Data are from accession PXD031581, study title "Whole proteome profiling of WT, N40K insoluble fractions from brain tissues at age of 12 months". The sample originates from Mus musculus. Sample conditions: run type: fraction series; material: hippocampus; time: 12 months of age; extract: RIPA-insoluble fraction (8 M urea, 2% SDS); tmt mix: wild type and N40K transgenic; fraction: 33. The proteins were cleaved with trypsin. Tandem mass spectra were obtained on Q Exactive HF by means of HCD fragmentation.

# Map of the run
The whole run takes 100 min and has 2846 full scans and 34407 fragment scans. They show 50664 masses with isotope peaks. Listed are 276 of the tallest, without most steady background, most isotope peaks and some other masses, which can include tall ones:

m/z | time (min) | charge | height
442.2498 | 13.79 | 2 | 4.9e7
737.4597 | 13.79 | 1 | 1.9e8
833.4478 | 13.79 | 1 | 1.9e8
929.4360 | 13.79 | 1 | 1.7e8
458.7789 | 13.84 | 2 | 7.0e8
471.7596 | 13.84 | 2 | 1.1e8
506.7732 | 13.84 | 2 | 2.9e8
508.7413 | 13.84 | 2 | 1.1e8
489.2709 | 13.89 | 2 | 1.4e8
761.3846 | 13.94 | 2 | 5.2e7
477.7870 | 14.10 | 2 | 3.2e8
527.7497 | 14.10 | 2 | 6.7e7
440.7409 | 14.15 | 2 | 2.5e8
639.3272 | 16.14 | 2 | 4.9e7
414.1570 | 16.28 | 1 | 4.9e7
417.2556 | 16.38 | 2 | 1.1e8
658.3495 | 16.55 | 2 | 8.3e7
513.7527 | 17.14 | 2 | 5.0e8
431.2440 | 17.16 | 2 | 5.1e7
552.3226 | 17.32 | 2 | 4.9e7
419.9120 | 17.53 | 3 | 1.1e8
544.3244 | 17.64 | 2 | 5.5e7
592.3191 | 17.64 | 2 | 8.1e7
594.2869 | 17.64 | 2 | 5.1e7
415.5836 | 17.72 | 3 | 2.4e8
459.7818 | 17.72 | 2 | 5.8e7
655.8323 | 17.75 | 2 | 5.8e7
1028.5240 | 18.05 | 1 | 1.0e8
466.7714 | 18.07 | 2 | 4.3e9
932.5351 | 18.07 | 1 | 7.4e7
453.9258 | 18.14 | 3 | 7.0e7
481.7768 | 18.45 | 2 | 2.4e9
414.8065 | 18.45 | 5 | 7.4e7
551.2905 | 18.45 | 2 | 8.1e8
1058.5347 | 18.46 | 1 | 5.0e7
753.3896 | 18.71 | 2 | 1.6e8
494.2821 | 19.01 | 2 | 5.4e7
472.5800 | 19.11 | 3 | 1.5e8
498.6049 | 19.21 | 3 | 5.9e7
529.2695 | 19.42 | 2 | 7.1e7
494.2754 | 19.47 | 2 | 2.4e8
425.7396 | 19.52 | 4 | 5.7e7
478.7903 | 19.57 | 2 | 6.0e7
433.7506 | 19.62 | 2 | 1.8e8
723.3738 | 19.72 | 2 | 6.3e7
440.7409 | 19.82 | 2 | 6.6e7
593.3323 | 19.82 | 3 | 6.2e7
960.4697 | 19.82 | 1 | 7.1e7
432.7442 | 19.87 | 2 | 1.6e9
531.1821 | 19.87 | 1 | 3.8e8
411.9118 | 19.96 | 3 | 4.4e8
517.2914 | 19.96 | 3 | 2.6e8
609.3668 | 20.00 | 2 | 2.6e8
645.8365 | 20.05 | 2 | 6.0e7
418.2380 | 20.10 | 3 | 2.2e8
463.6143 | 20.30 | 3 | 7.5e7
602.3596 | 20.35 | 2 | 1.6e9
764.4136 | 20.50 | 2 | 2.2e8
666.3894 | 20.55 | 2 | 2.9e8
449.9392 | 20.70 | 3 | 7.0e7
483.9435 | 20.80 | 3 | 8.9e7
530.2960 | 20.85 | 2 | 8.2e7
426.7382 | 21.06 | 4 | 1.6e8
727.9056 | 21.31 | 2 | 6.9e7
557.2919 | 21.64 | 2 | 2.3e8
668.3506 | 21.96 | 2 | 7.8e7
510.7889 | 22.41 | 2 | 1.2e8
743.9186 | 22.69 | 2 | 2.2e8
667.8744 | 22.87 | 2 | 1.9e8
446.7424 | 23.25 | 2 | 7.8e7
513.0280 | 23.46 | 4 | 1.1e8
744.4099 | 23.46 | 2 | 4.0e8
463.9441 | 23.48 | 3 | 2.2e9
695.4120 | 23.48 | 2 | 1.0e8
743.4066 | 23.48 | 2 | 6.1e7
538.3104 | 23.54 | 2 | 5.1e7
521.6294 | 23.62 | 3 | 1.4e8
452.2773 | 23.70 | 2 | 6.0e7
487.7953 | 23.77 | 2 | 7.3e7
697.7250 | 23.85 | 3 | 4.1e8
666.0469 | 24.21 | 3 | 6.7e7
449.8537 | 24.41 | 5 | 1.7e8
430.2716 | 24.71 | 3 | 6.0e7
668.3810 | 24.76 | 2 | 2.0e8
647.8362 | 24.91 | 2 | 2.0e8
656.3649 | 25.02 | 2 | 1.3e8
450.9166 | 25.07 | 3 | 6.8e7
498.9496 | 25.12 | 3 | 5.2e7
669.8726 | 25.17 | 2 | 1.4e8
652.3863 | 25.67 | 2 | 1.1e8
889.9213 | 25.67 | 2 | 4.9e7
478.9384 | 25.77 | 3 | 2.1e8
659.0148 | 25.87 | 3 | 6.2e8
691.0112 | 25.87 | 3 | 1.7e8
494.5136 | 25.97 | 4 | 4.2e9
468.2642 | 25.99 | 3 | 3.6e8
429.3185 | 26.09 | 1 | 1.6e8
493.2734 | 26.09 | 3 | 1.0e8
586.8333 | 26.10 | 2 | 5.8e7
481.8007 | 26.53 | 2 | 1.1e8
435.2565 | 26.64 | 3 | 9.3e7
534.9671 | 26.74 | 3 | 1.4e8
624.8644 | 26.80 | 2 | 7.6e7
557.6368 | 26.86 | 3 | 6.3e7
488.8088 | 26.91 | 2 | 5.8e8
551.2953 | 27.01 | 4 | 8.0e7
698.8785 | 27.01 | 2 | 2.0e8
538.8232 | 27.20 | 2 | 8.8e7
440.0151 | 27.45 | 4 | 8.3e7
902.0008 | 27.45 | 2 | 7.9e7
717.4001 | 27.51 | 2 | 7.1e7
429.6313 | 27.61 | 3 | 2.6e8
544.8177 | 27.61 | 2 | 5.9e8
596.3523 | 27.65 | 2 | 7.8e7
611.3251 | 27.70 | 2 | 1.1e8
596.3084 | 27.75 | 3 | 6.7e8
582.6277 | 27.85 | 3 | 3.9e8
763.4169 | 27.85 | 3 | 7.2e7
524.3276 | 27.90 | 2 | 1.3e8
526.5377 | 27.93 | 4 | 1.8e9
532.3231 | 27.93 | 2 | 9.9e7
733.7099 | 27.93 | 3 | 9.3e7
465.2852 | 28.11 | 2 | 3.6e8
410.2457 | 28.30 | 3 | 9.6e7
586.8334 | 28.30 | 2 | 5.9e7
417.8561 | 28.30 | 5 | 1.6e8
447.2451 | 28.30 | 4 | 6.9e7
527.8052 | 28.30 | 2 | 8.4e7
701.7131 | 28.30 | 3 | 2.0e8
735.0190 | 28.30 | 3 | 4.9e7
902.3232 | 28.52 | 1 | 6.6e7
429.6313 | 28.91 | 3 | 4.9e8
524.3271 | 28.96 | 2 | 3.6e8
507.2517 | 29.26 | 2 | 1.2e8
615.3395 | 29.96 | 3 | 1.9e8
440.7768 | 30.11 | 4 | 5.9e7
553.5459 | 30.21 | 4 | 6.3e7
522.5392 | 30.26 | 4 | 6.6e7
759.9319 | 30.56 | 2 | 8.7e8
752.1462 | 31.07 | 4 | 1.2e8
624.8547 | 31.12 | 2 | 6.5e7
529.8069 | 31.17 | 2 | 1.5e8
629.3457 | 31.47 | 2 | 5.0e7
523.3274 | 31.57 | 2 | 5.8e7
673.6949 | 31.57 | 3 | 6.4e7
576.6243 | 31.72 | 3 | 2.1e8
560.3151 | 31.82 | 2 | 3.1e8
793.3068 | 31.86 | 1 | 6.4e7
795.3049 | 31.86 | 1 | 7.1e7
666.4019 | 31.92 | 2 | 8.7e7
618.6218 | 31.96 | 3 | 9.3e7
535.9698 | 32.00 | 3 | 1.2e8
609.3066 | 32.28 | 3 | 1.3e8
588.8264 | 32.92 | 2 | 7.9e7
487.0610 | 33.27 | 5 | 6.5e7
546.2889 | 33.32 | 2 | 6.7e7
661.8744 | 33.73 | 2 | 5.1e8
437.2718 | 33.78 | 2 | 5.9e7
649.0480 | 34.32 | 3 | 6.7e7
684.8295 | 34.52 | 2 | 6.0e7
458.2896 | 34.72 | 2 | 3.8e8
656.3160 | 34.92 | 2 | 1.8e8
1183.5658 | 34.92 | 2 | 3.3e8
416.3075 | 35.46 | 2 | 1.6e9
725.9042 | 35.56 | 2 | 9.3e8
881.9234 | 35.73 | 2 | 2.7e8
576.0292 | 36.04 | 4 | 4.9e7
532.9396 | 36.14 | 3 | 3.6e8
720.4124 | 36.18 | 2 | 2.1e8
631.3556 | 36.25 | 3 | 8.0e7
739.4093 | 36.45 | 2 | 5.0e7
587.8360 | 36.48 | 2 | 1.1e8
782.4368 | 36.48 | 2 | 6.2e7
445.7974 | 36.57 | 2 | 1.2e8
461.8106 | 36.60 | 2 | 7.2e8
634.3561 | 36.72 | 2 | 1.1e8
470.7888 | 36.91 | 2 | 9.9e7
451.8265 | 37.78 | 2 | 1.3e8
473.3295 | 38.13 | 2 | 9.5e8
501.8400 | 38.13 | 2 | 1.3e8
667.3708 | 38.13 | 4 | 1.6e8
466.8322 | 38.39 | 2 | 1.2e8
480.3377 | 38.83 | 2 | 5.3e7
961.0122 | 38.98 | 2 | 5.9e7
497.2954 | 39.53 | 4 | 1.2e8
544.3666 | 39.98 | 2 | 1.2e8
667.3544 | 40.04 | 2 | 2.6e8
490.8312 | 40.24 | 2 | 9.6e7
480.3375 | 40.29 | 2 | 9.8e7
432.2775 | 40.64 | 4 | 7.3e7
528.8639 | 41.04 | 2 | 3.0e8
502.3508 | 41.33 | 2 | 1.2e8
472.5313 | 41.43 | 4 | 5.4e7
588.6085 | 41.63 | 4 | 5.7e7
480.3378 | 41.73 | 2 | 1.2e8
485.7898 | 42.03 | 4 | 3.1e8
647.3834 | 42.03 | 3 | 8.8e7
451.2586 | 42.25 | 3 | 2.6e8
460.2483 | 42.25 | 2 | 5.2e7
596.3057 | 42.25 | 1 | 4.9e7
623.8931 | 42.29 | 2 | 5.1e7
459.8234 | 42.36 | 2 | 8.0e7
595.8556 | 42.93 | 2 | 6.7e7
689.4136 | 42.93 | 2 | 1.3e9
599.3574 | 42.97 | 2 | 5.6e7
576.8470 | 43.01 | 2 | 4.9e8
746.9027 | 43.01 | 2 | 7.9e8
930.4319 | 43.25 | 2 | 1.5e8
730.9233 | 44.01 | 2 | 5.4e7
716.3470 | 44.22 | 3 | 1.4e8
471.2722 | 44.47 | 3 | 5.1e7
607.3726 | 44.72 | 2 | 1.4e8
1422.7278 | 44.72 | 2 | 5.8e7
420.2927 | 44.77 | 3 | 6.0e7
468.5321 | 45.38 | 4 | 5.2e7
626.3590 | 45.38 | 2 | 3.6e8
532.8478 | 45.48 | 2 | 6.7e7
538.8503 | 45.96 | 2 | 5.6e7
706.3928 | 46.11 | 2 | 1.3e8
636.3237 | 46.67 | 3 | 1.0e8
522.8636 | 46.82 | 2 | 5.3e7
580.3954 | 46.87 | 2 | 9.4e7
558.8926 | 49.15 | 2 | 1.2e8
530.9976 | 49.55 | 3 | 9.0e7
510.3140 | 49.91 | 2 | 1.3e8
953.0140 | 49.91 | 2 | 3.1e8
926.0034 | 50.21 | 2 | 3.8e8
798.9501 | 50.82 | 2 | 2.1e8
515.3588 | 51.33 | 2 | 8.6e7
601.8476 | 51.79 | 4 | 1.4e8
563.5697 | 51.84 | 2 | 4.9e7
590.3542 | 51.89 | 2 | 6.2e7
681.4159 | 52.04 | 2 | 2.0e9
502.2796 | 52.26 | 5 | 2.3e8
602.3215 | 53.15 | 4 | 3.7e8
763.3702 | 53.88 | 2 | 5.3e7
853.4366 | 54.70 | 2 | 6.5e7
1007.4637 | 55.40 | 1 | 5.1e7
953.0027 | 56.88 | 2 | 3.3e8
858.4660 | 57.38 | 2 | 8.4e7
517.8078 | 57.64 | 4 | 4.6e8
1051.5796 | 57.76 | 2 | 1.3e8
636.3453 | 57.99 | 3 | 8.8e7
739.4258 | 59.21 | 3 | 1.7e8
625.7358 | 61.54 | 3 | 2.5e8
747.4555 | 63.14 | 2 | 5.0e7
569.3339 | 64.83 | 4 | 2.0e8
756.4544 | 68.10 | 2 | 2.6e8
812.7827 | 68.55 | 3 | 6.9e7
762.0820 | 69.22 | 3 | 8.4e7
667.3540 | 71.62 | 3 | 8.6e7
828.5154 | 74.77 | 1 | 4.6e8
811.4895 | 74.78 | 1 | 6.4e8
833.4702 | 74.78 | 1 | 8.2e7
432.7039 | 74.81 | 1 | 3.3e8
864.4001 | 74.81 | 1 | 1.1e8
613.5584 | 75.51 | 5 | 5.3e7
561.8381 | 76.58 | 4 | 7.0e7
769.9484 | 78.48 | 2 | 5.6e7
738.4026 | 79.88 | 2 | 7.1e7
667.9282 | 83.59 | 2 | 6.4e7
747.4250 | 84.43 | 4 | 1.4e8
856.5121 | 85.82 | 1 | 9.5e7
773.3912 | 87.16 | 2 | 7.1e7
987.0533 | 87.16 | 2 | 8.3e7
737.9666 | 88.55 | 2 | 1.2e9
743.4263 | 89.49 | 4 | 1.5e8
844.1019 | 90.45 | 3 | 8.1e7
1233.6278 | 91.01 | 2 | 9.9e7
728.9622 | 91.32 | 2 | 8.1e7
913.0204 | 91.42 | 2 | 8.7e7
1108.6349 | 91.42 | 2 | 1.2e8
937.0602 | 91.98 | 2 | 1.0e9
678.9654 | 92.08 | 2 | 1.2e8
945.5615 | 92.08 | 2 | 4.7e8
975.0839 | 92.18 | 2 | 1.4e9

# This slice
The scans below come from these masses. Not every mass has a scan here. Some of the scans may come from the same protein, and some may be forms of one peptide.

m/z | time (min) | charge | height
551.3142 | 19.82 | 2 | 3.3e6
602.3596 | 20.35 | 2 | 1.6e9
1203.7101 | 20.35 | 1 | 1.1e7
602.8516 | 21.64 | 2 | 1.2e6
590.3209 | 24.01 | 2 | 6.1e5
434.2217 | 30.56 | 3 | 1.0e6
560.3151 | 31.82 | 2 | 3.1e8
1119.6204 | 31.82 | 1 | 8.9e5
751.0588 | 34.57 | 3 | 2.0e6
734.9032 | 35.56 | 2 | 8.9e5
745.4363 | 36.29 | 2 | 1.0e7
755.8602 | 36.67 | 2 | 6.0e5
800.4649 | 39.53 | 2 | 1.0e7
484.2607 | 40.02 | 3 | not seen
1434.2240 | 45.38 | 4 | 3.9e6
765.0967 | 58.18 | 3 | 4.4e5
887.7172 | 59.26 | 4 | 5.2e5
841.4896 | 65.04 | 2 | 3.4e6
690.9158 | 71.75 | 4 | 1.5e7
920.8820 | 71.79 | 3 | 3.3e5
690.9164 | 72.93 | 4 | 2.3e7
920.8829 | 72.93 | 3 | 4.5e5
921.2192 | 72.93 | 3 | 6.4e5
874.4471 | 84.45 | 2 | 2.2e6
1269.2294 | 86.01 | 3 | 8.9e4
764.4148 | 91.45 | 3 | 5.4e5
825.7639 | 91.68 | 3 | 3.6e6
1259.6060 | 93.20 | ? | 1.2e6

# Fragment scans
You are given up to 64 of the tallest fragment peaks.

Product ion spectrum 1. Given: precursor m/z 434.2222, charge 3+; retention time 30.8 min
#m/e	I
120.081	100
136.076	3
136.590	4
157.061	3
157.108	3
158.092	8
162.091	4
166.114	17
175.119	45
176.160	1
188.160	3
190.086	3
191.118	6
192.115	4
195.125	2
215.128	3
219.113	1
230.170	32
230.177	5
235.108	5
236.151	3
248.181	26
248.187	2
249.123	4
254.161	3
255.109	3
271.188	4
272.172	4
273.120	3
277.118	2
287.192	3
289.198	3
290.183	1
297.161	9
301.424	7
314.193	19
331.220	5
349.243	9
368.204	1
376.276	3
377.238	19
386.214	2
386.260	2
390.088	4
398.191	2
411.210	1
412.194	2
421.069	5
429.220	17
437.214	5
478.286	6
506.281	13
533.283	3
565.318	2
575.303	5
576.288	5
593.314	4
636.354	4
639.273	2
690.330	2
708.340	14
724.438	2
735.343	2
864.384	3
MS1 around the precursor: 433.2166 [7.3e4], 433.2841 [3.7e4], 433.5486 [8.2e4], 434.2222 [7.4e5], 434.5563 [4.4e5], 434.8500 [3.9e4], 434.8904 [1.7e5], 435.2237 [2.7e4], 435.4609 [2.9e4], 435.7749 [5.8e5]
Assigned peaks: 175.119 y1; 331.220 y2; 166.114 y2++; 297.161 y4++; 398.191 y6++; 377.238 b1; 506.281 b2; 593.314 b3; 708.340 b4; 157.108 y1-H2O; 158.092 y1-NH3; 314.193 y2-NH3; 429.220 y3-NH3; 576.288 y4-NH3; 575.303 b3-H2O; 690.330 b4-H2O; 349.243 a1; 478.286 a2; 565.318 a3; 120.081 immonium F; 230.170 whole tag
Proposed sequence: [TMT6plex]-FESDFDRR
P(correct): 99%

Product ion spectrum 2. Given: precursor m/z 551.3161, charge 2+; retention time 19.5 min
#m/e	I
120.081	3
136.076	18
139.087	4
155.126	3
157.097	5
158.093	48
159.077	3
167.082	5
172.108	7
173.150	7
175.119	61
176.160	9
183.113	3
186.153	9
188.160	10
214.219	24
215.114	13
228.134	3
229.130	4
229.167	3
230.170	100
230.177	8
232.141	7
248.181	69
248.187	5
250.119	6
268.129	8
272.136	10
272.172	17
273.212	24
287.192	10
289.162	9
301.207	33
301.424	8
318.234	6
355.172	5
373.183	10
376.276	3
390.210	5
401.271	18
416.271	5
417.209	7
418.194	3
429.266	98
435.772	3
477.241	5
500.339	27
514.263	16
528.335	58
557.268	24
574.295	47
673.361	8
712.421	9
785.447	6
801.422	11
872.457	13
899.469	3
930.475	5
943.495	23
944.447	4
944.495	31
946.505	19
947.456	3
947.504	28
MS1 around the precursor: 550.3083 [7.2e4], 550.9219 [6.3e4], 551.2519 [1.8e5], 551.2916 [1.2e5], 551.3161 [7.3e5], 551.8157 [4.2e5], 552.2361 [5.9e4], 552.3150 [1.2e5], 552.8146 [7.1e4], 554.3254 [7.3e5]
Assigned peaks: 175.119 y1; 232.141 y2; 289.162 y3; 390.210 y4; 477.241 y5; 574.295 y6; 673.361 y7; 801.422 y8; 301.207 b1; 429.266 b2; 528.335 b3; 712.421 b5; 158.093 y1-NH3; 215.114 y2-NH3; 272.136 y3-NH3; 373.183 y4-NH3; 557.268 y6-NH3; 273.212 a1; 401.271 a2; 500.339 a3; 159.077 TG internal; 228.134 QV internal; 230.170 whole tag
Proposed sequence: [TMT6plex]-AQVPSTGGR
P(correct): 99%

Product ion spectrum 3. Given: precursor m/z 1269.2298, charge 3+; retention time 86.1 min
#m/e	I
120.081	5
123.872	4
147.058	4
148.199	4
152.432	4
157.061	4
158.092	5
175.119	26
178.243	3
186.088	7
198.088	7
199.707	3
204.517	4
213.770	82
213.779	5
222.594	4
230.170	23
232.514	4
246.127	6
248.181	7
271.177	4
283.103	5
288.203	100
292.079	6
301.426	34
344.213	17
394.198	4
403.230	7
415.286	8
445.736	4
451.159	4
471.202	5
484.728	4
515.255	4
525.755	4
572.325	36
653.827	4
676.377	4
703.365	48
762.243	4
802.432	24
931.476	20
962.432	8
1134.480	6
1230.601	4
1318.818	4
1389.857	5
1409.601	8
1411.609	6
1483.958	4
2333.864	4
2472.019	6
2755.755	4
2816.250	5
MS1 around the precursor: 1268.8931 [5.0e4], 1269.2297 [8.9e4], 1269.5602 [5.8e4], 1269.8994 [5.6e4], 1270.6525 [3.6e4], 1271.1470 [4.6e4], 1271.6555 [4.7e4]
Assigned peaks: 175.119 y1; 288.203 y2; 403.230 y3; 962.432 y8; 1134.480 y10; 1409.601 y13; 344.213 b1; 572.325 b3; 703.365 b4; 802.432 b5; 931.476 b6; 1230.601 b9; 158.092 y1-NH3; 271.177 y2-NH3; 415.286 a2; 186.088 QG internal; 292.079 MC[Carbamidomethyl] internal; 120.081 immonium F; 230.170 whole tag
Proposed sequence: [TMT6plex]-NVEMVEGNQGQMC[Carbamidomethyl]INM[Oxidation]EWGAFGDNGC[Carbamidomethyl]LDDIR via the M+1 peak
P(correct): 45%
Alternative assignments: [TMT6plex]-NVEMVEGNQGQM[Oxidation]C[Carbamidomethyl]INMEWGAFGDNGC[Carbamidomethyl]LDDIR via the M+1 peak [35%]; [TMT6plex]-NVEMVEGNQGQMC[Carbamidomethyl]INMEW[Oxidation]GAFGDNGC[Carbamidomethyl]LDDIR via the M+1 peak [5%]
The site of the modification is ambiguous.

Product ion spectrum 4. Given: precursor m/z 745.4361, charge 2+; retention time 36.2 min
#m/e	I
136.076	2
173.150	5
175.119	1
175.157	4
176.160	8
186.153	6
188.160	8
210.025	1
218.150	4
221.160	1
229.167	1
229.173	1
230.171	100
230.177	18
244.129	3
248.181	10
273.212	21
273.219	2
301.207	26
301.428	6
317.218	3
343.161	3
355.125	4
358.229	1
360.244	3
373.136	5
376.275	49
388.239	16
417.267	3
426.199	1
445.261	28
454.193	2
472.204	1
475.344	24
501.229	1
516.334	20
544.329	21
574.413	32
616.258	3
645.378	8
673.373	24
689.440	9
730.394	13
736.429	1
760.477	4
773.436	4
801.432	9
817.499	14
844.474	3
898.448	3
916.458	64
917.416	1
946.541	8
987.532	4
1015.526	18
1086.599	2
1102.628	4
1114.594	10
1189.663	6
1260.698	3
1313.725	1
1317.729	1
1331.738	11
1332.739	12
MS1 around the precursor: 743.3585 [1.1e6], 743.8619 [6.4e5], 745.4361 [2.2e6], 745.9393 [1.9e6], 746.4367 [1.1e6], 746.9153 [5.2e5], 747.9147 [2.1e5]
Assigned peaks: 376.275 y1; 475.344 y2; 574.413 y3; 689.440 y4; 760.477 y5; 817.499 y6; 946.541 y7; 1102.628 y9; 1189.663 y10; 301.207 b1; 388.239 b2; 445.261 b3; 544.329 b4; 673.373 b5; 730.394 b6; 801.432 b7; 916.458 b8; 1015.526 b9; 1114.594 b10; 898.448 b8-H2O; 273.212 a1; 360.244 a2; 417.267 a3; 516.334 a4; 645.378 a5; 773.436 a7; 987.532 a9; 1086.599 a10; 736.429 prec-H2O++; 244.129 SGV internal; 343.161 GVEG internal; 373.136 EGAD internal; 230.171 whole tag
Proposed sequence: [TMT6plex]-ASGVEGADVVK[TMT6plex]
P(correct): 99%

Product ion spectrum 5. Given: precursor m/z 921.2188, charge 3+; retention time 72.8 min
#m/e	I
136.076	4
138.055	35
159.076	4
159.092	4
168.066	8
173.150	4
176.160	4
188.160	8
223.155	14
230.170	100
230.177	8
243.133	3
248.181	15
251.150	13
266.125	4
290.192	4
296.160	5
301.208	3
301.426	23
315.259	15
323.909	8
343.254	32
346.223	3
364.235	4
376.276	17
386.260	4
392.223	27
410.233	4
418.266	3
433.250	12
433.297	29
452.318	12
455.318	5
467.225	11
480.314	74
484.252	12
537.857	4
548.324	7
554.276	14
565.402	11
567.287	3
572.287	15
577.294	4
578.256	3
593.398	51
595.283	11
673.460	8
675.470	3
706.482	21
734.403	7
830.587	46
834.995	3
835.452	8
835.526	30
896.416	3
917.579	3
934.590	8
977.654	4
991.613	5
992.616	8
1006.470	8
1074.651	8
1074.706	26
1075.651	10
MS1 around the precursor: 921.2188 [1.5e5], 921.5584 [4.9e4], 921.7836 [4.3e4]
Assigned peaks: 376.276 y1; 830.587 y3; 977.654 y4; 1074.706 y5; 537.857 y5++; 834.995 y11++; 343.254 b1; 480.314 b2; 593.398 b3; 706.482 b4; 835.526 b5; 418.266 b5++; 934.590 b6; 991.613 b7; 1074.651 b8-H2O; 835.452 b14-NH3++; 315.259 a1; 452.318 a2; 565.402 a3; 159.076 GT internal; 223.155 HI-CO internal; 243.133 IE internal; 251.150 HI internal; 296.160 TPP internal; 364.235 HII internal; 455.318 PK[TMT6plex] internal; 467.225 PPTGN internal; 595.283 PPTGNQ internal; 230.170 whole tag; 992.616 b7 M+1; 1075.651 b8-H2O M+1
Proposed sequence: [TMT6plex]-LHIIEVGTPPTGNQPFPK[TMT6plex]K[TMT6plex] via the M+1 peak
P(correct): 99%

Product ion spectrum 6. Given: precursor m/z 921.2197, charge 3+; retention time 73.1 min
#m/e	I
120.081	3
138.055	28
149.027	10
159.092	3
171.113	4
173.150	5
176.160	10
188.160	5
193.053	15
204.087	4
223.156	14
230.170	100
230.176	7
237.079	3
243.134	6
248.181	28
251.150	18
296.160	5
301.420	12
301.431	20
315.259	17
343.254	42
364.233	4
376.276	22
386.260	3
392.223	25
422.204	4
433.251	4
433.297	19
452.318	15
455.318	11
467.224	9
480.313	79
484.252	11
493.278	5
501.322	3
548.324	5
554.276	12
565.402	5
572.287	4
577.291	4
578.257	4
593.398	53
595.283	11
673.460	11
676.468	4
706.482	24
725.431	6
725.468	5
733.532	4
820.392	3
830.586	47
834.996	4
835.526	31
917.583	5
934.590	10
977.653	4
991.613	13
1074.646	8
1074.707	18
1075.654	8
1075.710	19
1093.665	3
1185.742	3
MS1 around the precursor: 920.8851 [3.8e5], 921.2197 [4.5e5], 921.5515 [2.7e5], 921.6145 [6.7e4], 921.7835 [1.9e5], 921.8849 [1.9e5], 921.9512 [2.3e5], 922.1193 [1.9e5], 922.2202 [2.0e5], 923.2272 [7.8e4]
Assigned peaks: 376.276 y1; 733.532 y2; 830.586 y3; 977.653 y4; 1074.707 y5; 834.996 y11++; 343.254 b1; 480.313 b2; 593.398 b3; 706.482 b4; 835.526 b5; 934.590 b6; 991.613 b7; 1185.742 y6-NH3; 1074.646 b8-H2O; 315.259 a1; 452.318 a2; 565.402 a3; 223.156 HI-CO internal; 243.134 IE internal; 251.150 HI internal; 296.160 TPP internal; 364.233 HII internal; 455.318 PK[TMT6plex] internal; 467.224 PPTGN internal; 493.278 HIIE internal; 595.283 PPTGNQ internal; 120.081 immonium F; 230.170 whole tag; 1075.654 b8-H2O M+1; 1075.710 y5 M+1
Proposed sequence: [TMT6plex]-LHIIEVGTPPTGNQPFPK[TMT6plex]K[TMT6plex] via the M+1 peak
P(correct): 99%

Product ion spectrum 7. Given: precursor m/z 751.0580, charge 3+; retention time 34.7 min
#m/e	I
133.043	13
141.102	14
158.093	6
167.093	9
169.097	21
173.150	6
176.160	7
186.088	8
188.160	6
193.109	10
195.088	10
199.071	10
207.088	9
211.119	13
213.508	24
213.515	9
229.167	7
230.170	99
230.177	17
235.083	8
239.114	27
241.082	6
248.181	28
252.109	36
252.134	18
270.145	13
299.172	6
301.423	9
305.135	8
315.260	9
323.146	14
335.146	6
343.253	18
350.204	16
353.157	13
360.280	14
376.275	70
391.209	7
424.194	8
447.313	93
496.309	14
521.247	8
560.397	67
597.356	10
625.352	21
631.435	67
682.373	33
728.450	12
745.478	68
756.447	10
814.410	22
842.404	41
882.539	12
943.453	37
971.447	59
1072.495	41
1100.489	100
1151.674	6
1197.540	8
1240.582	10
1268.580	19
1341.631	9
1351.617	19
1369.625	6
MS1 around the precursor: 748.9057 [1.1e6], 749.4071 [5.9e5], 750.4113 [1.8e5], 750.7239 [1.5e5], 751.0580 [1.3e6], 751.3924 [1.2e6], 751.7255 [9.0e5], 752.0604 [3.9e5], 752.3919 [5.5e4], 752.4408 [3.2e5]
Assigned peaks: 376.275 y1; 447.313 y2; 560.397 y3; 631.435 y4; 745.478 y5; 882.539 y6; 1151.674 y9; 343.253 b1; 496.309 b2; 625.352 b3; 682.373 b4; 842.404 b5; 971.447 b6; 1100.489 b7; 1197.540 b8; 1268.580 b9; 1369.625 b10; 728.450 y5-NH3; 1351.617 b10-H2O; 315.260 a1; 597.356 a3; 814.410 a5; 943.453 a6; 1072.495 a7; 1240.582 a9; 1341.631 a10; 141.102 PA-CO internal; 158.093 NA-CO internal; 169.097 PA internal; 186.088 NA internal; 211.119 TH-CO internal; 239.114 TH internal; 252.109 HN internal; 252.134 PAT-H2O internal; 270.145 PAT internal; 299.172 NAL internal; 323.146 HNA internal; 335.146 THN-H2O internal; 353.157 THN internal; 424.194 ATHN internal; 521.247 PATHN internal; 133.043 immonium C(cam); 230.170 whole tag
Proposed sequence: [TMT6plex]-IH[Oxidation]EGC[Carbamidomethyl]EEPATHNALAK[TMT6plex]
P(correct): 90%

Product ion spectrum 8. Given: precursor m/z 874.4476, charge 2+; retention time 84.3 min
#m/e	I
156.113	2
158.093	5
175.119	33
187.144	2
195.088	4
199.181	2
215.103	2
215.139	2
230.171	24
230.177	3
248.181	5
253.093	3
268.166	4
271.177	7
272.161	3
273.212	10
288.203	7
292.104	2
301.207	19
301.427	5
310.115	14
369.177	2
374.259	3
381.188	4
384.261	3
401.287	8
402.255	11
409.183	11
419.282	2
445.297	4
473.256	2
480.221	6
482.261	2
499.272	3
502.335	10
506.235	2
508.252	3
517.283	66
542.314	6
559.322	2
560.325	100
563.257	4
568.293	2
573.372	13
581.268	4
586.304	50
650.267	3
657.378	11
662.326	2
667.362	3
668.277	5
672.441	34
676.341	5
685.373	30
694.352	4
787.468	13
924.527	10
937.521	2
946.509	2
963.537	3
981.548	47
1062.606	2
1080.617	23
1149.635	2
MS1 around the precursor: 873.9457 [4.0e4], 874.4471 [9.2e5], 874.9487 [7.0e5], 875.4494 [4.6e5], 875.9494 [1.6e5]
Assigned peaks: 175.119 y1; 288.203 y2; 401.287 y3; 502.335 y4; 573.372 y5; 672.441 y6; 787.468 y7; 924.527 y8; 981.548 y9; 1080.617 y10; 301.207 b1; 402.255 b2; 517.283 b3; 668.277 b4; 158.093 y1-NH3; 271.177 y2-NH3; 384.261 y3-NH3; 963.537 y9-H2O; 1062.606 y10-H2O; 499.272 b3-H2O; 650.267 b4-H2O; 273.212 a1; 374.259 a2; 187.144 TL-CO internal; 195.088 GH internal; 215.103 DV internal; 215.139 TL internal; 253.093 HD internal; 272.161 VAT internal; 310.115 GHD internal; 409.183 VGHD internal; 230.171 whole tag
Proposed sequence: [TMT6plex]-ATDC[Trioxidation]VGHDVATLLR
P(correct): 90%

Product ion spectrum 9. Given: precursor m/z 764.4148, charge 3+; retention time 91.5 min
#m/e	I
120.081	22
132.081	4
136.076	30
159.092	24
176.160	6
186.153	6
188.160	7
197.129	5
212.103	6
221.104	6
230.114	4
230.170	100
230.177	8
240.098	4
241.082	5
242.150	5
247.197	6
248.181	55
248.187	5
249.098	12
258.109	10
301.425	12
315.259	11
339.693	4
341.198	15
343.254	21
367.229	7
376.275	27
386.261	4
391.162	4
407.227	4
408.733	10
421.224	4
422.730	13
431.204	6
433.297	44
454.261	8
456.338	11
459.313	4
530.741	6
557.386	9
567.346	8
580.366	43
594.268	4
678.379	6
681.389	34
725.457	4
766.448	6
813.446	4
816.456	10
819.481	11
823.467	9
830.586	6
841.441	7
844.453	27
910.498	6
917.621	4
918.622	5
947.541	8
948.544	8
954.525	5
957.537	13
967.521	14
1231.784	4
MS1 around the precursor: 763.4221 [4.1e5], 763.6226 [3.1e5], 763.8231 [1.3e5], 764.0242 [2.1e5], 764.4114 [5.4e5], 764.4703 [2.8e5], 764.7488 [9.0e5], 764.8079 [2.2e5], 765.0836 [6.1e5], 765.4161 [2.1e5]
Assigned peaks: 376.275 y1; 433.297 y2; 580.366 y3; 766.448 y4; 823.467 y5; 910.498 y6; 967.521 y7; 678.379 b4; 339.693 b4++; 841.441 b5; 421.224 b5++; 954.525 b6; 813.446 a5; 120.081 immonium F; 136.076 immonium Y; 159.092 immonium W; 230.170 whole tag
Proposed sequence: [TMT6plex]-Q[Ammonia-loss]HLSYLQEIGSGWFGK[TMT6plex]
P(correct): 75%

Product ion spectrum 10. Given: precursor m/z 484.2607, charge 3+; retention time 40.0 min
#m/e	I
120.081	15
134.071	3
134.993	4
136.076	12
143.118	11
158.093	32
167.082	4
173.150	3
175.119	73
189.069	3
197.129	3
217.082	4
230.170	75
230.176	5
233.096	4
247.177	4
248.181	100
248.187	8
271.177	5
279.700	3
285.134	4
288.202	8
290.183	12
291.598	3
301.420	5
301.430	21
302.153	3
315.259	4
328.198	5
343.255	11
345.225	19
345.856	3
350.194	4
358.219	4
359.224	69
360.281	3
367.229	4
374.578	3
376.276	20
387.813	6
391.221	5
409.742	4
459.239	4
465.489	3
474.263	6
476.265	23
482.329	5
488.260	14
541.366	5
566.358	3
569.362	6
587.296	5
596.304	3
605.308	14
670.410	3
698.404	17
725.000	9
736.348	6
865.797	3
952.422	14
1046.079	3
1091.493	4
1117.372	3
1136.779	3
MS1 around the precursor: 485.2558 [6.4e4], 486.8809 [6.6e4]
Assigned peaks: 175.119 y1; 288.202 y2; 345.225 y3; 476.265 y4; 605.308 y5; 736.348 y6; 952.422 y8; 343.255 b1; 358.219 b4++; 488.260 b6++; 158.093 y1-NH3; 271.177 y2-NH3; 328.198 y3-NH3; 459.239 y4-NH3; 587.296 y5-H2O; 1091.493 y9-NH3; 482.329 b2-NH3; 569.362 b3-NH3; 698.404 b4-NH3; 315.259 a1; 302.153 MGL internal; 230.170 whole tag
Proposed sequence: [TMT6plex]-LRSEMEMGLR
P(correct): 99%

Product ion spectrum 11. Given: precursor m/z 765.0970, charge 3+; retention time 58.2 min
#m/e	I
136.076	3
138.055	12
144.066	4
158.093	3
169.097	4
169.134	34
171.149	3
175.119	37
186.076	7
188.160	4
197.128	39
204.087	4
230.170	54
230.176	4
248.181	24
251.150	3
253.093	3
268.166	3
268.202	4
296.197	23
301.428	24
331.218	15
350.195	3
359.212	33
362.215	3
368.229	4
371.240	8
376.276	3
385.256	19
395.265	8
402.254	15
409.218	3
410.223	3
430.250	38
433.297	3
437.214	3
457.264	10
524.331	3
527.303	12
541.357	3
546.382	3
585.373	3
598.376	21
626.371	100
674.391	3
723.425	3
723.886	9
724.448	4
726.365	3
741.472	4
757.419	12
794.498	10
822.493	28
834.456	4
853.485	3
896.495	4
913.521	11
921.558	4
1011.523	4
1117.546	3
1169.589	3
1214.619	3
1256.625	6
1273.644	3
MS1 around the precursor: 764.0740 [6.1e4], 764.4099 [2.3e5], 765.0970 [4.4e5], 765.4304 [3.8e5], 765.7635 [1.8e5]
Assigned peaks: 175.119 y1; 385.256 y3; 541.357 y4; 741.472 y6; 371.240 y6++; 913.521 y8; 457.264 y8++; 1273.644 y12; 834.456 y16++; 359.212 b1; 430.250 b2; 527.303 b3; 626.371 b4; 723.425 b5; 822.493 b6; 921.558 b7; 158.093 y1-NH3; 368.229 y3-NH3; 524.331 y4-NH3; 724.448 y6-NH3; 896.495 y8-NH3; 1011.523 y9-NH3; 1169.589 y11-NH3; 1256.625 y12-NH3; 331.218 a1; 402.254 a2; 598.376 a4; 794.498 a6; 169.097 AP internal; 169.134 PV-CO internal; 197.128 PV internal; 268.166 APV internal; 296.197 VPV internal; 395.265 VPVV internal; 230.170 whole tag
Proposed sequence: [TMT6plex]-EAPVPVVVSSADGDTVRPLR
P(correct): 99%

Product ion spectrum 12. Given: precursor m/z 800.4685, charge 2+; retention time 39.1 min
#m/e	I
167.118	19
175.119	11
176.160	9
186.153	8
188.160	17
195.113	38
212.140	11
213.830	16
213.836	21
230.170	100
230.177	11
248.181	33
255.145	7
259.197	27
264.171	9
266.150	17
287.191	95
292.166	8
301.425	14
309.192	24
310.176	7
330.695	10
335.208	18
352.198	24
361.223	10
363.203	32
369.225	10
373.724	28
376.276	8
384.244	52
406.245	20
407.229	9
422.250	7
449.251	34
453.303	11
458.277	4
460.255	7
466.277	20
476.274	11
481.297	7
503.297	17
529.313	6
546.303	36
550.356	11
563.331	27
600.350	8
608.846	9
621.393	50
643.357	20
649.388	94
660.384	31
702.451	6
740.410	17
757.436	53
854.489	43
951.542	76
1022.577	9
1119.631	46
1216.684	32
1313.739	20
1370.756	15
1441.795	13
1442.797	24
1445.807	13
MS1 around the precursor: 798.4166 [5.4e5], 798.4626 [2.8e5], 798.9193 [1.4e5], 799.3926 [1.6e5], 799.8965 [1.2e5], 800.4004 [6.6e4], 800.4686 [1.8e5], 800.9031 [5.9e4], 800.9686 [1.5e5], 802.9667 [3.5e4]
Assigned peaks: 175.119 y1; 369.225 y3; 466.277 y4; 563.331 y5; 660.384 y6; 757.436 y7; 854.489 y8; 951.542 y9; 476.274 y9++; 1022.577 y10; 1119.631 y11; 1216.684 y12; 608.846 y12++; 1313.739 y13; 287.191 b1; 384.244 b2; 481.297 b3; 649.388 b5; 255.145 y2-NH3; 352.198 y3-NH3; 449.251 y4-NH3; 546.303 y5-NH3; 643.357 y6-NH3; 740.410 y7-NH3; 259.197 a1; 453.303 a3; 621.393 a5; 167.118 PP-CO internal; 195.113 PP internal; 266.150 PPA internal; 292.166 PPP internal; 363.203 PPPA internal; 460.255 PPPAP internal; 230.170 whole tag
Proposed sequence: [TMT6plex]-GPPPAPPPPPPPPR
P(correct): 99%

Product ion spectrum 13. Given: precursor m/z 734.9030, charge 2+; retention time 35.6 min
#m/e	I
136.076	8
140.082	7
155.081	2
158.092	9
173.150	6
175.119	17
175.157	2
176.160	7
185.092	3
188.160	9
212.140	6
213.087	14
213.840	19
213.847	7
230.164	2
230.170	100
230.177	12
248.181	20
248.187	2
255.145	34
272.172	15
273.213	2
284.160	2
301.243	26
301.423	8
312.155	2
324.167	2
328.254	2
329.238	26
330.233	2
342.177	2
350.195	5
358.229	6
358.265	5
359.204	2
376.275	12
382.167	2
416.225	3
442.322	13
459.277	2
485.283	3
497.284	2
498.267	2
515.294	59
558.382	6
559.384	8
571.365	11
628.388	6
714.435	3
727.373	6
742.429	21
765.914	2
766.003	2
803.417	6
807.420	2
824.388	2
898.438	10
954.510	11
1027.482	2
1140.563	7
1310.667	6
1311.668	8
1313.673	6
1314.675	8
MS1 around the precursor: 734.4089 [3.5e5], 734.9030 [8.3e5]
Assigned peaks: 175.119 y1; 272.172 y2; 359.204 y3; 416.225 y4; 515.294 y5; 727.373 y7; 898.438 y9; 1027.482 y10; 1140.563 y11; 329.238 b1; 442.322 b2; 571.365 b3; 628.388 b4; 742.429 b5; 954.510 b7; 158.092 y1-NH3; 255.145 y2-NH3; 342.177 y3-NH3; 497.284 y5-H2O; 498.267 y5-NH3; 824.388 y8-NH3; 301.243 a1; 714.435 a5; 185.092 SP internal; 213.087 PD internal; 312.155 PDV internal; 230.170 whole tag
Proposed sequence: [TMT6plex]-VLEGNPDVGSPR
P(correct): 99%

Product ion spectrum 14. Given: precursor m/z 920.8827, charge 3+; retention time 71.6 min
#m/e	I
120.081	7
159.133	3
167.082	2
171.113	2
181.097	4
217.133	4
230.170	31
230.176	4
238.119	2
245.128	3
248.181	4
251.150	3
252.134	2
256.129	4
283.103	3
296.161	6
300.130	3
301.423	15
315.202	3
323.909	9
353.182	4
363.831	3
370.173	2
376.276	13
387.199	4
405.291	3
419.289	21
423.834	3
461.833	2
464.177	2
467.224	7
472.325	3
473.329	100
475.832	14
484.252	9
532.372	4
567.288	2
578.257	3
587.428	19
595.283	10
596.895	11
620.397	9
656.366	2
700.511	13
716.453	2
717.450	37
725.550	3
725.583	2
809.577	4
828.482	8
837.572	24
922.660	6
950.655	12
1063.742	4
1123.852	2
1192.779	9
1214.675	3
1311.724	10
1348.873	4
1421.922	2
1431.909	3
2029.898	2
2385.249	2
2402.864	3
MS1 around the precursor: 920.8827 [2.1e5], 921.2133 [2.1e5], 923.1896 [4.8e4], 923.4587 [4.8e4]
Assigned peaks: 376.276 y1; 473.329 y2; 620.397 y3; 717.450 y4; 1214.675 y9; 1311.724 y10; 656.366 y10++; 587.428 b1; 700.511 b2; 837.572 b3; 419.289 b3++; 950.655 b4; 475.832 b4++; 1063.742 b5; 532.372 b5++; 1192.779 b6; 596.895 b6++; 1348.873 b8; 828.482 y5-NH3; 1431.909 b9-H2O; 716.453 b9-H2O++; 809.577 a3; 922.660 a4; 217.133 PF-CO internal; 238.119 GTP-H2O internal; 245.128 PF internal; 251.150 LH internal; 256.129 GTP internal; 296.161 TPP internal; 300.130 GNQ internal; 353.182 GTPP internal; 370.173 PTGN internal; 467.224 PPTGN internal; 595.283 PPTGNQ internal; 120.081 immonium F; 230.170 whole tag
Proposed sequence: [TMT6plex]-K[TMT6plex]LHIIEVGTPPTGNQPFPK[TMT6plex]
P(correct): 99%

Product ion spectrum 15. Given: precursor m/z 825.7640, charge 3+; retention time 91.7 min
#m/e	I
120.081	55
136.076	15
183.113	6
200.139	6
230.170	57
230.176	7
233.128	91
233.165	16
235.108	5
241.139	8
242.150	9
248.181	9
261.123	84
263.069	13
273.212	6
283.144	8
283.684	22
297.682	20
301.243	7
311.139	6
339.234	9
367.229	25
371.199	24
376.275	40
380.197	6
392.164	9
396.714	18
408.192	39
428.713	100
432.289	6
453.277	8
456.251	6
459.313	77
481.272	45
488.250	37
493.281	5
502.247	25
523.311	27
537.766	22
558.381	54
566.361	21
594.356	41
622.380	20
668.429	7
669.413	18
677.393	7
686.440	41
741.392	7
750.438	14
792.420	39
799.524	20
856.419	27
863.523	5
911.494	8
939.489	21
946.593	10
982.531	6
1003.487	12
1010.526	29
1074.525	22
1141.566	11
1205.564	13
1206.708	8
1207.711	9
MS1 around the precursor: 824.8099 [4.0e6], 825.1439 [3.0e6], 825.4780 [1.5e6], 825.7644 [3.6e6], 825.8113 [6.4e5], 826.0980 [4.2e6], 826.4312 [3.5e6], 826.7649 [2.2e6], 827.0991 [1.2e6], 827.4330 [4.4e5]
Assigned peaks: 376.275 y1; 523.311 y2; 622.380 y3; 750.438 y4; 863.523 y5; 367.229 b1; 481.272 b2; 241.139 b2++; 594.356 b3; 297.682 b3++; 741.392 b4; 371.199 b4++; 856.419 b5; 428.713 b5++; 1003.487 b6; 502.247 b6++; 1074.525 b7; 537.766 b7++; 1205.564 b8; 459.313 y2-CH4SO; 558.381 y3-CH4SO; 686.440 y4-CH4SO; 799.524 y5-CH4SO; 946.593 y6-CH4SO; 1206.708 y8-CH4SO; 677.393 b4-CH4SO; 792.420 b5-CH4SO; 939.489 b6-CH4SO; 1010.526 b7-CH4SO; 1141.566 b8-CH4SO; 339.234 a1; 453.277 a2; 566.361 a3; 233.128 PY-CO internal; 242.150 IQ internal; 261.123 PY internal; 263.069 M[Oxidation]D internal; 283.144 YF-CO internal; 311.139 YF internal; 392.164 MPY internal; 408.192 PYF internal; 120.081 immonium F; 136.076 immonium Y; 230.170 whole tag; 1207.711 y8-CH4SO M+1
Proposed sequence: [TMT6plex]-HNIM[Oxidation]DFAMPYFIQVM[Oxidation]K[TMT6plex]
P(correct): 99%

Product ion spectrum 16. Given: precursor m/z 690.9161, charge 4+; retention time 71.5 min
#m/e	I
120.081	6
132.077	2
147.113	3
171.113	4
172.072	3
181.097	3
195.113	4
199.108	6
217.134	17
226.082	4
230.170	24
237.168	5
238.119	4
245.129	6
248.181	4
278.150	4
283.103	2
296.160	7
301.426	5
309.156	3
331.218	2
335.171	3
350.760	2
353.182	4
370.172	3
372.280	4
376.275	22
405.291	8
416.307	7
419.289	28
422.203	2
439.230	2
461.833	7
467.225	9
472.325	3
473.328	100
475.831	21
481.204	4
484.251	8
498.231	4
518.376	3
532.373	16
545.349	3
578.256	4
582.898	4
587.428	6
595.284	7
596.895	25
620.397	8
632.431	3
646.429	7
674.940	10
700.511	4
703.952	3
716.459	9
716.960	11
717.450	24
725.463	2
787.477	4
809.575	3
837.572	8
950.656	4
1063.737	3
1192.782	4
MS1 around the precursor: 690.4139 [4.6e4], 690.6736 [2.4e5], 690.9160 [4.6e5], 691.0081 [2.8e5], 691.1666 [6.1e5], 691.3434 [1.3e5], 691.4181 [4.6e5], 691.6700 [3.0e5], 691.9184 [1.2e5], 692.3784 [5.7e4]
Same neutral mass as scan 14, at another charge and at about the same time. Recurring here: scan 14's b5, b5++, b6, b6++, y1, y2, y3 and y4.
Assigned peaks: 376.275 y1; 473.328 y2; 237.168 y2++; 620.397 y3; 717.450 y4; 587.428 b1; 700.511 b2; 350.760 b2++; 837.572 b3; 419.289 b3++; 950.656 b4; 475.831 b4++; 1063.737 b5; 532.373 b5++; 1192.782 b6; 596.895 b6++; 646.429 b7++; 674.940 b8++; 725.463 b9++; 716.459 b9-H2O++; 809.575 a3; 171.113 TP-CO internal; 172.072 GN internal; 181.097 TP-H2O internal; 195.113 PP internal; 199.108 TP internal; 217.134 PF-CO internal; 245.129 PF internal; 278.150 TPP-H2O internal; 296.160 TPP internal; 353.182 GTPP internal; 370.172 PTGN internal; 467.225 PPTGN internal; 498.231 PTGNQ internal; 595.284 PPTGNQ internal; 120.081 immonium F; 230.170 whole tag; 716.960 b9-H2O++ M+1
Proposed sequence: [TMT6plex]-K[TMT6plex]LHIIEVGTPPTGNQPFPK[TMT6plex]
P(correct): 99%

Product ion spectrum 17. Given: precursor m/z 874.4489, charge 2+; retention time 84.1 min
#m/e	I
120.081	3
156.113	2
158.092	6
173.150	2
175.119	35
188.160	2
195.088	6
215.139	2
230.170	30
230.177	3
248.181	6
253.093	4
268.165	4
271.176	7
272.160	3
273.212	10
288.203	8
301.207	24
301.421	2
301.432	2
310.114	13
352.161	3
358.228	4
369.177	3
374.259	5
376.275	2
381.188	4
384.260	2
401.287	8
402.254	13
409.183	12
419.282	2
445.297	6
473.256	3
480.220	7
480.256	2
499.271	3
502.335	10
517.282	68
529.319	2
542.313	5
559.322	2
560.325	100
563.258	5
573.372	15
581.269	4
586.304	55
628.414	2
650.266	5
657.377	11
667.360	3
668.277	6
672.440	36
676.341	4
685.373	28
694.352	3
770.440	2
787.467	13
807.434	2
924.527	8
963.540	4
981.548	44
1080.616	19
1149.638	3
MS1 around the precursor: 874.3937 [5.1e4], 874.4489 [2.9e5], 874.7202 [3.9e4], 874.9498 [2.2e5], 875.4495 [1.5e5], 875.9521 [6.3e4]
The same precursor as scan 8 and at about the same time. Shared peaks include scan 8's y3, y4, y5, y6, y7, y8, y9 and y10.
Assigned peaks: 175.119 y1; 288.203 y2; 401.287 y3; 502.335 y4; 573.372 y5; 672.440 y6; 787.467 y7; 924.527 y8; 981.548 y9; 1080.616 y10; 301.207 b1; 402.254 b2; 517.282 b3; 668.277 b4; 158.092 y1-NH3; 271.176 y2-NH3; 384.260 y3-NH3; 770.440 y7-NH3; 963.540 y9-H2O; 499.271 b3-H2O; 650.266 b4-H2O; 273.212 a1; 374.259 a2; 195.088 GH internal; 215.139 TL internal; 253.093 HD internal; 272.160 VAT internal; 310.114 GHD internal; 352.161 HDV internal; 409.183 VGHD internal; 230.170 whole tag
Proposed sequence: [TMT6plex]-ATDC[Trioxidation]VGHDVATLLR
P(correct): 90%

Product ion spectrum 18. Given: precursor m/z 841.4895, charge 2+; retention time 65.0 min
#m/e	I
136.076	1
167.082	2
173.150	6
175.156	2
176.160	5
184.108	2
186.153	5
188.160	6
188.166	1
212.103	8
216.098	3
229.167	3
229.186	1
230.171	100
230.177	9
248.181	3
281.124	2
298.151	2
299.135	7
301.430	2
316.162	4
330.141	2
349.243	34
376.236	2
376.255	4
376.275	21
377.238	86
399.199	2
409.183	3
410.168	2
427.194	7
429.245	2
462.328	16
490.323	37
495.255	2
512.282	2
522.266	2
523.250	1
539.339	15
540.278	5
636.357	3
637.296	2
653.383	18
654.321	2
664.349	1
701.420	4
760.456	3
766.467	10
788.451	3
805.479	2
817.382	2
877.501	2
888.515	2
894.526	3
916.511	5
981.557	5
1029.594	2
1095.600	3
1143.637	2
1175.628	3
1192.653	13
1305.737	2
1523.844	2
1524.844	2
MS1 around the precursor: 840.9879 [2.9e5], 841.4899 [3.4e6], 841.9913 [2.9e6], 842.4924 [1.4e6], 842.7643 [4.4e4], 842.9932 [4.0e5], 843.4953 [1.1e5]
Assigned peaks: 376.275 y1; 539.339 y2; 653.383 y3; 766.467 y4; 894.526 y5; 981.557 y6; 1095.600 y7; 1192.653 y8; 1305.737 y9; 377.238 b1; 490.323 b2; 701.420 b4; 788.451 b5; 916.511 b6; 1029.594 b7; 1143.637 b8; 636.357 y3-NH3; 877.501 y5-NH3; 1175.628 y8-NH3; 349.243 a1; 462.328 a2; 760.456 a5; 888.515 a6; 184.108 PN-CO internal; 212.103 PN internal; 216.098 SQ internal; 281.124 PNS-H2O internal; 299.135 PNS internal; 330.141 NSQ internal; 427.194 PNSQ internal; 540.278 PNSQL internal; 654.321 PNSQLN internal; 136.076 immonium Y; 230.171 whole tag
Proposed sequence: [TMT6plex]-FLPNSQLNYK[TMT6plex]
P(correct): 99%

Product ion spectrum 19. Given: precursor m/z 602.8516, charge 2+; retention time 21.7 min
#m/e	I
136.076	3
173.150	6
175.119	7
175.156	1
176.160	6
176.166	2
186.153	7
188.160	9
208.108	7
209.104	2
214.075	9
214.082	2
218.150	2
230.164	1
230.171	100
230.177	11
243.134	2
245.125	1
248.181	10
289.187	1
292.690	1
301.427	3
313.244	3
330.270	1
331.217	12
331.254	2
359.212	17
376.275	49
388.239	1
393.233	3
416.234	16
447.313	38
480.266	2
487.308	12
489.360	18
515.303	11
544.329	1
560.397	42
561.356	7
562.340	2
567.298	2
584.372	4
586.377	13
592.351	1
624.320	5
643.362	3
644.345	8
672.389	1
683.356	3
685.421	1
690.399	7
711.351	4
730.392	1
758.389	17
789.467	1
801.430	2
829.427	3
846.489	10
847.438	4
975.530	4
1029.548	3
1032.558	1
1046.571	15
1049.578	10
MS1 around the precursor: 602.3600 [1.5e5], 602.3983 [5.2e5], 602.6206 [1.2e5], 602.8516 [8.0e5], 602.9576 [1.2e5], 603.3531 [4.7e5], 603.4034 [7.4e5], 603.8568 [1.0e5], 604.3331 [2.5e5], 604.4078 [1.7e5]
Assigned peaks: 376.275 y1; 447.313 y2; 561.356 y3; 690.399 y4; 789.467 y5; 846.489 y6; 359.212 b1; 416.234 b2; 515.303 b3; 644.345 b4; 758.389 b5; 829.427 b6; 544.329 y3-NH3; 672.389 y4-H2O; 331.217 a1; 388.239 a2; 487.308 a3; 730.392 a5; 801.430 a6; 230.171 whole tag
Proposed sequence: [TMT6plex]-EGVQ[Deamidated]NAK[TMT6plex]
P(correct): 75%
Alternative assignments: [TMT6plex]-EGVQN[Deamidated]AK[TMT6plex] [25%]
The site of the modification is ambiguous.

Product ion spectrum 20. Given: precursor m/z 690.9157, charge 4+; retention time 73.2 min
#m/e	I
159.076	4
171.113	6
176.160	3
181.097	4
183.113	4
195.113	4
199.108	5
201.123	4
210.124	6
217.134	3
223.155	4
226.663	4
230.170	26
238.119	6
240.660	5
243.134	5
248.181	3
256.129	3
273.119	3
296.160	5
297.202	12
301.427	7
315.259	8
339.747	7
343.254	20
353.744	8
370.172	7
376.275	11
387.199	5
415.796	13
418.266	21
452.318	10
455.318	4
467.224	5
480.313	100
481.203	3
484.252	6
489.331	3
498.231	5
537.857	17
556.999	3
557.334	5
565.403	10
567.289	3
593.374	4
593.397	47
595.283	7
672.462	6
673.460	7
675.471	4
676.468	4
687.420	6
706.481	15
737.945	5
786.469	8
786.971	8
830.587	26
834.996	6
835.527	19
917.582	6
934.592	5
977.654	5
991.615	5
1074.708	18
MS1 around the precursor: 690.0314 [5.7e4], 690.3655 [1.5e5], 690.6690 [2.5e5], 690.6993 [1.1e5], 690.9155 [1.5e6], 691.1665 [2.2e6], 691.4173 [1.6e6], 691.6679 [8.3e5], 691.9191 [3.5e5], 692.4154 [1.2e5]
Assigned peaks: 376.275 y1; 830.587 y3; 415.796 y3++; 977.654 y4; 489.331 y4++; 1074.708 y5; 537.857 y5++; 687.420 y8++; 737.945 y9++; 786.469 y10++; 834.996 y11++; 556.999 y11+++; 343.254 b1; 480.313 b2; 240.660 b2++; 593.397 b3; 297.202 b3++; 706.481 b4; 353.744 b4++; 835.527 b5; 418.266 b5++; 934.592 b6; 991.615 b7; 593.374 y6-NH3++; 315.259 a1; 452.318 a2; 565.403 a3; 159.076 GT internal; 171.113 TP-CO internal; 181.097 TP-H2O internal; 195.113 PP internal; 199.108 TP internal; 238.119 GTP-H2O internal; 243.134 IE internal; 256.129 GTP internal; 273.119 TGN internal; 296.160 TPP internal; 370.172 PTGN internal; 455.318 PK[TMT6plex] internal; 467.224 PPTGN internal; 498.231 PTGNQ internal; 595.283 PPTGNQ internal; 230.170 whole tag; 557.334 y11+++ M+1; 786.971 y10++ M+1
Proposed sequence: [TMT6plex]-LHIIEVGTPPTGNQPFPK[TMT6plex]K[TMT6plex]
P(correct): 99%

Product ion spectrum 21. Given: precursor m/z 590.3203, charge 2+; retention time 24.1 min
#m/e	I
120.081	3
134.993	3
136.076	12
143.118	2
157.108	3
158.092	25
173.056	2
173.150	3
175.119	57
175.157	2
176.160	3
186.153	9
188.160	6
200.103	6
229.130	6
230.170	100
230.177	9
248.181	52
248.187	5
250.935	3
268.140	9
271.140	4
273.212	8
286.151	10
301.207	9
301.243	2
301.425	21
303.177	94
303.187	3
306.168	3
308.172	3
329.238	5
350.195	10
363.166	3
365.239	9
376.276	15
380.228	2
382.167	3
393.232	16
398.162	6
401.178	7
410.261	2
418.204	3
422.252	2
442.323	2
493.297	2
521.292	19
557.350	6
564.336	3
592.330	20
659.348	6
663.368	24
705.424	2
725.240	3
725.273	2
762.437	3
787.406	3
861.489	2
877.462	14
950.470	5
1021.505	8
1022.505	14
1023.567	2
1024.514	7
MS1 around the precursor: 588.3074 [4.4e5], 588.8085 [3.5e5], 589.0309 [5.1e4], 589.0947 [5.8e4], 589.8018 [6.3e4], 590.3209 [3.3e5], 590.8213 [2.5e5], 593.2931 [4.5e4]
Assigned peaks: 175.119 y1; 303.177 y3; 418.204 y4; 659.348 y7; 787.406 y8; 393.232 b1; 521.292 b2; 592.330 b3; 663.368 b4; 762.437 b5; 877.462 b6; 157.108 y1-H2O; 158.092 y1-NH3; 229.130 y2-NH3; 286.151 y3-NH3; 401.178 y4-NH3; 365.239 a1; 493.297 a2; 564.336 a3; 173.056 DG internal; 200.103 QA internal; 271.140 QAA internal; 136.076 immonium Y; 230.170 whole tag
Proposed sequence: [TMT6plex]-YQAAVDGAR
P(correct): 99%

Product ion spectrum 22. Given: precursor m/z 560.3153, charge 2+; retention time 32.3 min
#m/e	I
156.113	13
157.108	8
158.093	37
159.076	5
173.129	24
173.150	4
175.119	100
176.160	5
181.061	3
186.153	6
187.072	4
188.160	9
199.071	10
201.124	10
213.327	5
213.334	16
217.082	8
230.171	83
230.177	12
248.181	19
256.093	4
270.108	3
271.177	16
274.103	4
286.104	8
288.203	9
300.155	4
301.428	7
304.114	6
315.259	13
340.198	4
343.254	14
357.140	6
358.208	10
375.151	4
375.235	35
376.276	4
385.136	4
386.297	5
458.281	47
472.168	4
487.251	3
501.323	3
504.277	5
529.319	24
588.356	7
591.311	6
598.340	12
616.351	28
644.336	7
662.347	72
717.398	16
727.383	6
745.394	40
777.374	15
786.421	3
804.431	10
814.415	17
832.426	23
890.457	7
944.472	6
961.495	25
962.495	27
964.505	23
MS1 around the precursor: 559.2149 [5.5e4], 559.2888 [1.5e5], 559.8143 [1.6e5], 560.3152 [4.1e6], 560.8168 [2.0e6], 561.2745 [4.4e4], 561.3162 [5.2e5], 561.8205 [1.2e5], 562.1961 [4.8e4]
Assigned peaks: 175.119 y1; 288.203 y2; 375.235 y3; 504.277 y4; 591.311 y5; 662.347 y6; 777.374 y7; 343.254 b1; 458.281 b2; 529.319 b3; 616.351 b4; 745.394 b5; 832.426 b6; 157.108 y1-H2O; 158.093 y1-NH3; 271.177 y2-NH3; 358.208 y3-NH3; 487.251 y4-NH3; 644.336 y6-H2O; 598.340 b4-H2O; 727.383 b5-H2O; 814.415 b6-H2O; 315.259 a1; 501.323 a3; 588.356 a4; 717.398 a5; 804.431 a6; 159.076 AS internal; 173.129 SL-CO internal; 187.072 DA internal; 199.071 SE-H2O internal; 201.124 SL internal; 217.082 SE internal; 256.093 DAS-H2O internal; 274.103 DAS internal; 286.104 SES-H2O internal; 304.114 SES internal; 375.151 ASES internal; 230.171 whole tag
Proposed sequence: [TMT6plex]-LDASESLR
P(correct): 99%

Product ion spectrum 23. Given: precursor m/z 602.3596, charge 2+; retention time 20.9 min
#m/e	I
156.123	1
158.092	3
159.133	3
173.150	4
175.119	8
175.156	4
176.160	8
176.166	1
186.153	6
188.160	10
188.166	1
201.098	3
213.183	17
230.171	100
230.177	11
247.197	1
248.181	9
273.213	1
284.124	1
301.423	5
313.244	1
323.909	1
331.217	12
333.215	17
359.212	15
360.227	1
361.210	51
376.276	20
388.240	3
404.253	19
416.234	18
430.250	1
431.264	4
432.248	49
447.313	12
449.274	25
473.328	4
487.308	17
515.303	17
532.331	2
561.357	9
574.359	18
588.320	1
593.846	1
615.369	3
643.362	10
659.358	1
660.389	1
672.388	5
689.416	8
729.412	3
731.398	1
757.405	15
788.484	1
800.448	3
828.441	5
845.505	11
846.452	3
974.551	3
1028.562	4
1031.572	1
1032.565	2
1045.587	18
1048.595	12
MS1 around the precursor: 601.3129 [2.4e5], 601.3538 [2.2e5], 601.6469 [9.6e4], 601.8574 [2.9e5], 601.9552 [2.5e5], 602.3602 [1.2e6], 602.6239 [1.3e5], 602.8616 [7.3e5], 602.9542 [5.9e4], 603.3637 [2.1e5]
Assigned peaks: 376.276 y1; 447.313 y2; 561.357 y3; 689.416 y4; 788.484 y5; 845.505 y6; 359.212 b1; 416.234 b2; 515.303 b3; 643.362 b4; 757.405 b5; 828.441 b6; 672.388 y4-NH3; 331.217 a1; 388.240 a2; 487.308 a3; 615.369 a4; 729.412 a5; 800.448 a6; 593.846 prec-NH3++; 230.171 whole tag
Proposed sequence: [TMT6plex]-EGVQNAK[TMT6plex]
P(correct): 99%

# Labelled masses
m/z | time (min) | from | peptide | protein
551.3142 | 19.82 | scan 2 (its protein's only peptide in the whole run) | [TMT6plex]-AQVPSTGGR | Usp20 (rests on one peptide)
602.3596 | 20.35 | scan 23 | [TMT6plex]-EGVQNAK[TMT6plex] | Hk1
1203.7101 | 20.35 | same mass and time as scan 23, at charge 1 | [TMT6plex]-EGVQNAK[TMT6plex] | Hk1
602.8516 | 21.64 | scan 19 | [TMT6plex]-EGVQ[Deamidated]NAK[TMT6plex] (site uncertain) | Hk1
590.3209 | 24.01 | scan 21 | [TMT6plex]-YQAAVDGAR | Cltc
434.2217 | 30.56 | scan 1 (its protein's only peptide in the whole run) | [TMT6plex]-FESDFDRR | Cspp1 (rests on one peptide)
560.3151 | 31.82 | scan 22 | [TMT6plex]-LDASESLR | Cltc
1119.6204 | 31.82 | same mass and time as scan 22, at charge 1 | [TMT6plex]-LDASESLR | Cltc
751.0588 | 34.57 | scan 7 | [TMT6plex]-IH[Oxidation]EGC[Carbamidomethyl]EEPATHNALAK[TMT6plex] | Cltc
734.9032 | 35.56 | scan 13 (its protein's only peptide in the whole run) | [TMT6plex]-VLEGNPDVGSPR | Peli3 (rests on one peptide)
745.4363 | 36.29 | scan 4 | [TMT6plex]-ASGVEGADVVK[TMT6plex] | Hk1
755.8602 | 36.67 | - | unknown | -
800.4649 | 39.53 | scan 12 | [TMT6plex]-GPPPAPPPPPPPPR | Lmtk3
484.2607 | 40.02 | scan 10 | [TMT6plex]-LRSEMEMGLR | Hk1
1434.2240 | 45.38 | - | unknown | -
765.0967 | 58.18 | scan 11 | [TMT6plex]-EAPVPVVVSSADGDTVRPLR | Lmtk3
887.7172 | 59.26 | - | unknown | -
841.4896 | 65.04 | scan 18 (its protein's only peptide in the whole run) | [TMT6plex]-FLPNSQLNYK[TMT6plex] | Spata2 (rests on one peptide)
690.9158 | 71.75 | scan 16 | [TMT6plex]-K[TMT6plex]LHIIEVGTPPTGNQPFPK[TMT6plex] | Cltc
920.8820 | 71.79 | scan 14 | [TMT6plex]-K[TMT6plex]LHIIEVGTPPTGNQPFPK[TMT6plex] | Cltc
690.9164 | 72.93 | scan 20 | [TMT6plex]-LHIIEVGTPPTGNQPFPK[TMT6plex]K[TMT6plex] | Cltc
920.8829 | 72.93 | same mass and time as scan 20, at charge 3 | [TMT6plex]-LHIIEVGTPPTGNQPFPK[TMT6plex]K[TMT6plex] | Cltc
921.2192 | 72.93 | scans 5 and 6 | [TMT6plex]-LHIIEVGTPPTGNQPFPK[TMT6plex]K[TMT6plex] via the M+1 peak | Cltc
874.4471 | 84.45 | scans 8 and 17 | [TMT6plex]-ATDC[Trioxidation]VGHDVATLLR | Hk1
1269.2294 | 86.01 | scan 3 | [TMT6plex]-NVEMVEGNQGQMC[Carbamidomethyl]INM[Oxidation]EWGAFGDNGC[Carbamidomethyl]LDDIR via the M+1 peak (site uncertain) | Hk1
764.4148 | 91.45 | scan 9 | [TMT6plex]-Q[Ammonia-loss]HLSYLQEIGSGWFGK[TMT6plex] (uncertain) | Lmtk3, if the peptide is right
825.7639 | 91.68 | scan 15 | [TMT6plex]-HNIM[Oxidation]DFAMPYFIQVM[Oxidation]K[TMT6plex] | Cltc
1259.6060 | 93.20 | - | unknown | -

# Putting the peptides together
- Scans 3, 4, 8, 10, 17, 19 and 23: 5 peptides of Hexokinase-1 (Hk1, P17710). These scans cover residues 233-243, 403-409, 547-556, 681-694 and 748-778 of its 974 residues.
- Scans 5, 6, 7, 14, 15, 16, 20, 21 and 22: 6 peptides of Clathrin heavy chain 1 (Cltc, Q68FD5). These scans cover residues 227-246, 866-881, 1237-1245, 1589-1604 and 1613-1620 of its 1675 residues.
- Scans 11 and 12: 2 peptides of Serine/threonine-protein kinase LMTK3 (Lmtk3, Q5XJV6). These scans cover residues 745-758 and 1272-1291 of its 1424 residues. Scan 9 may belong here too.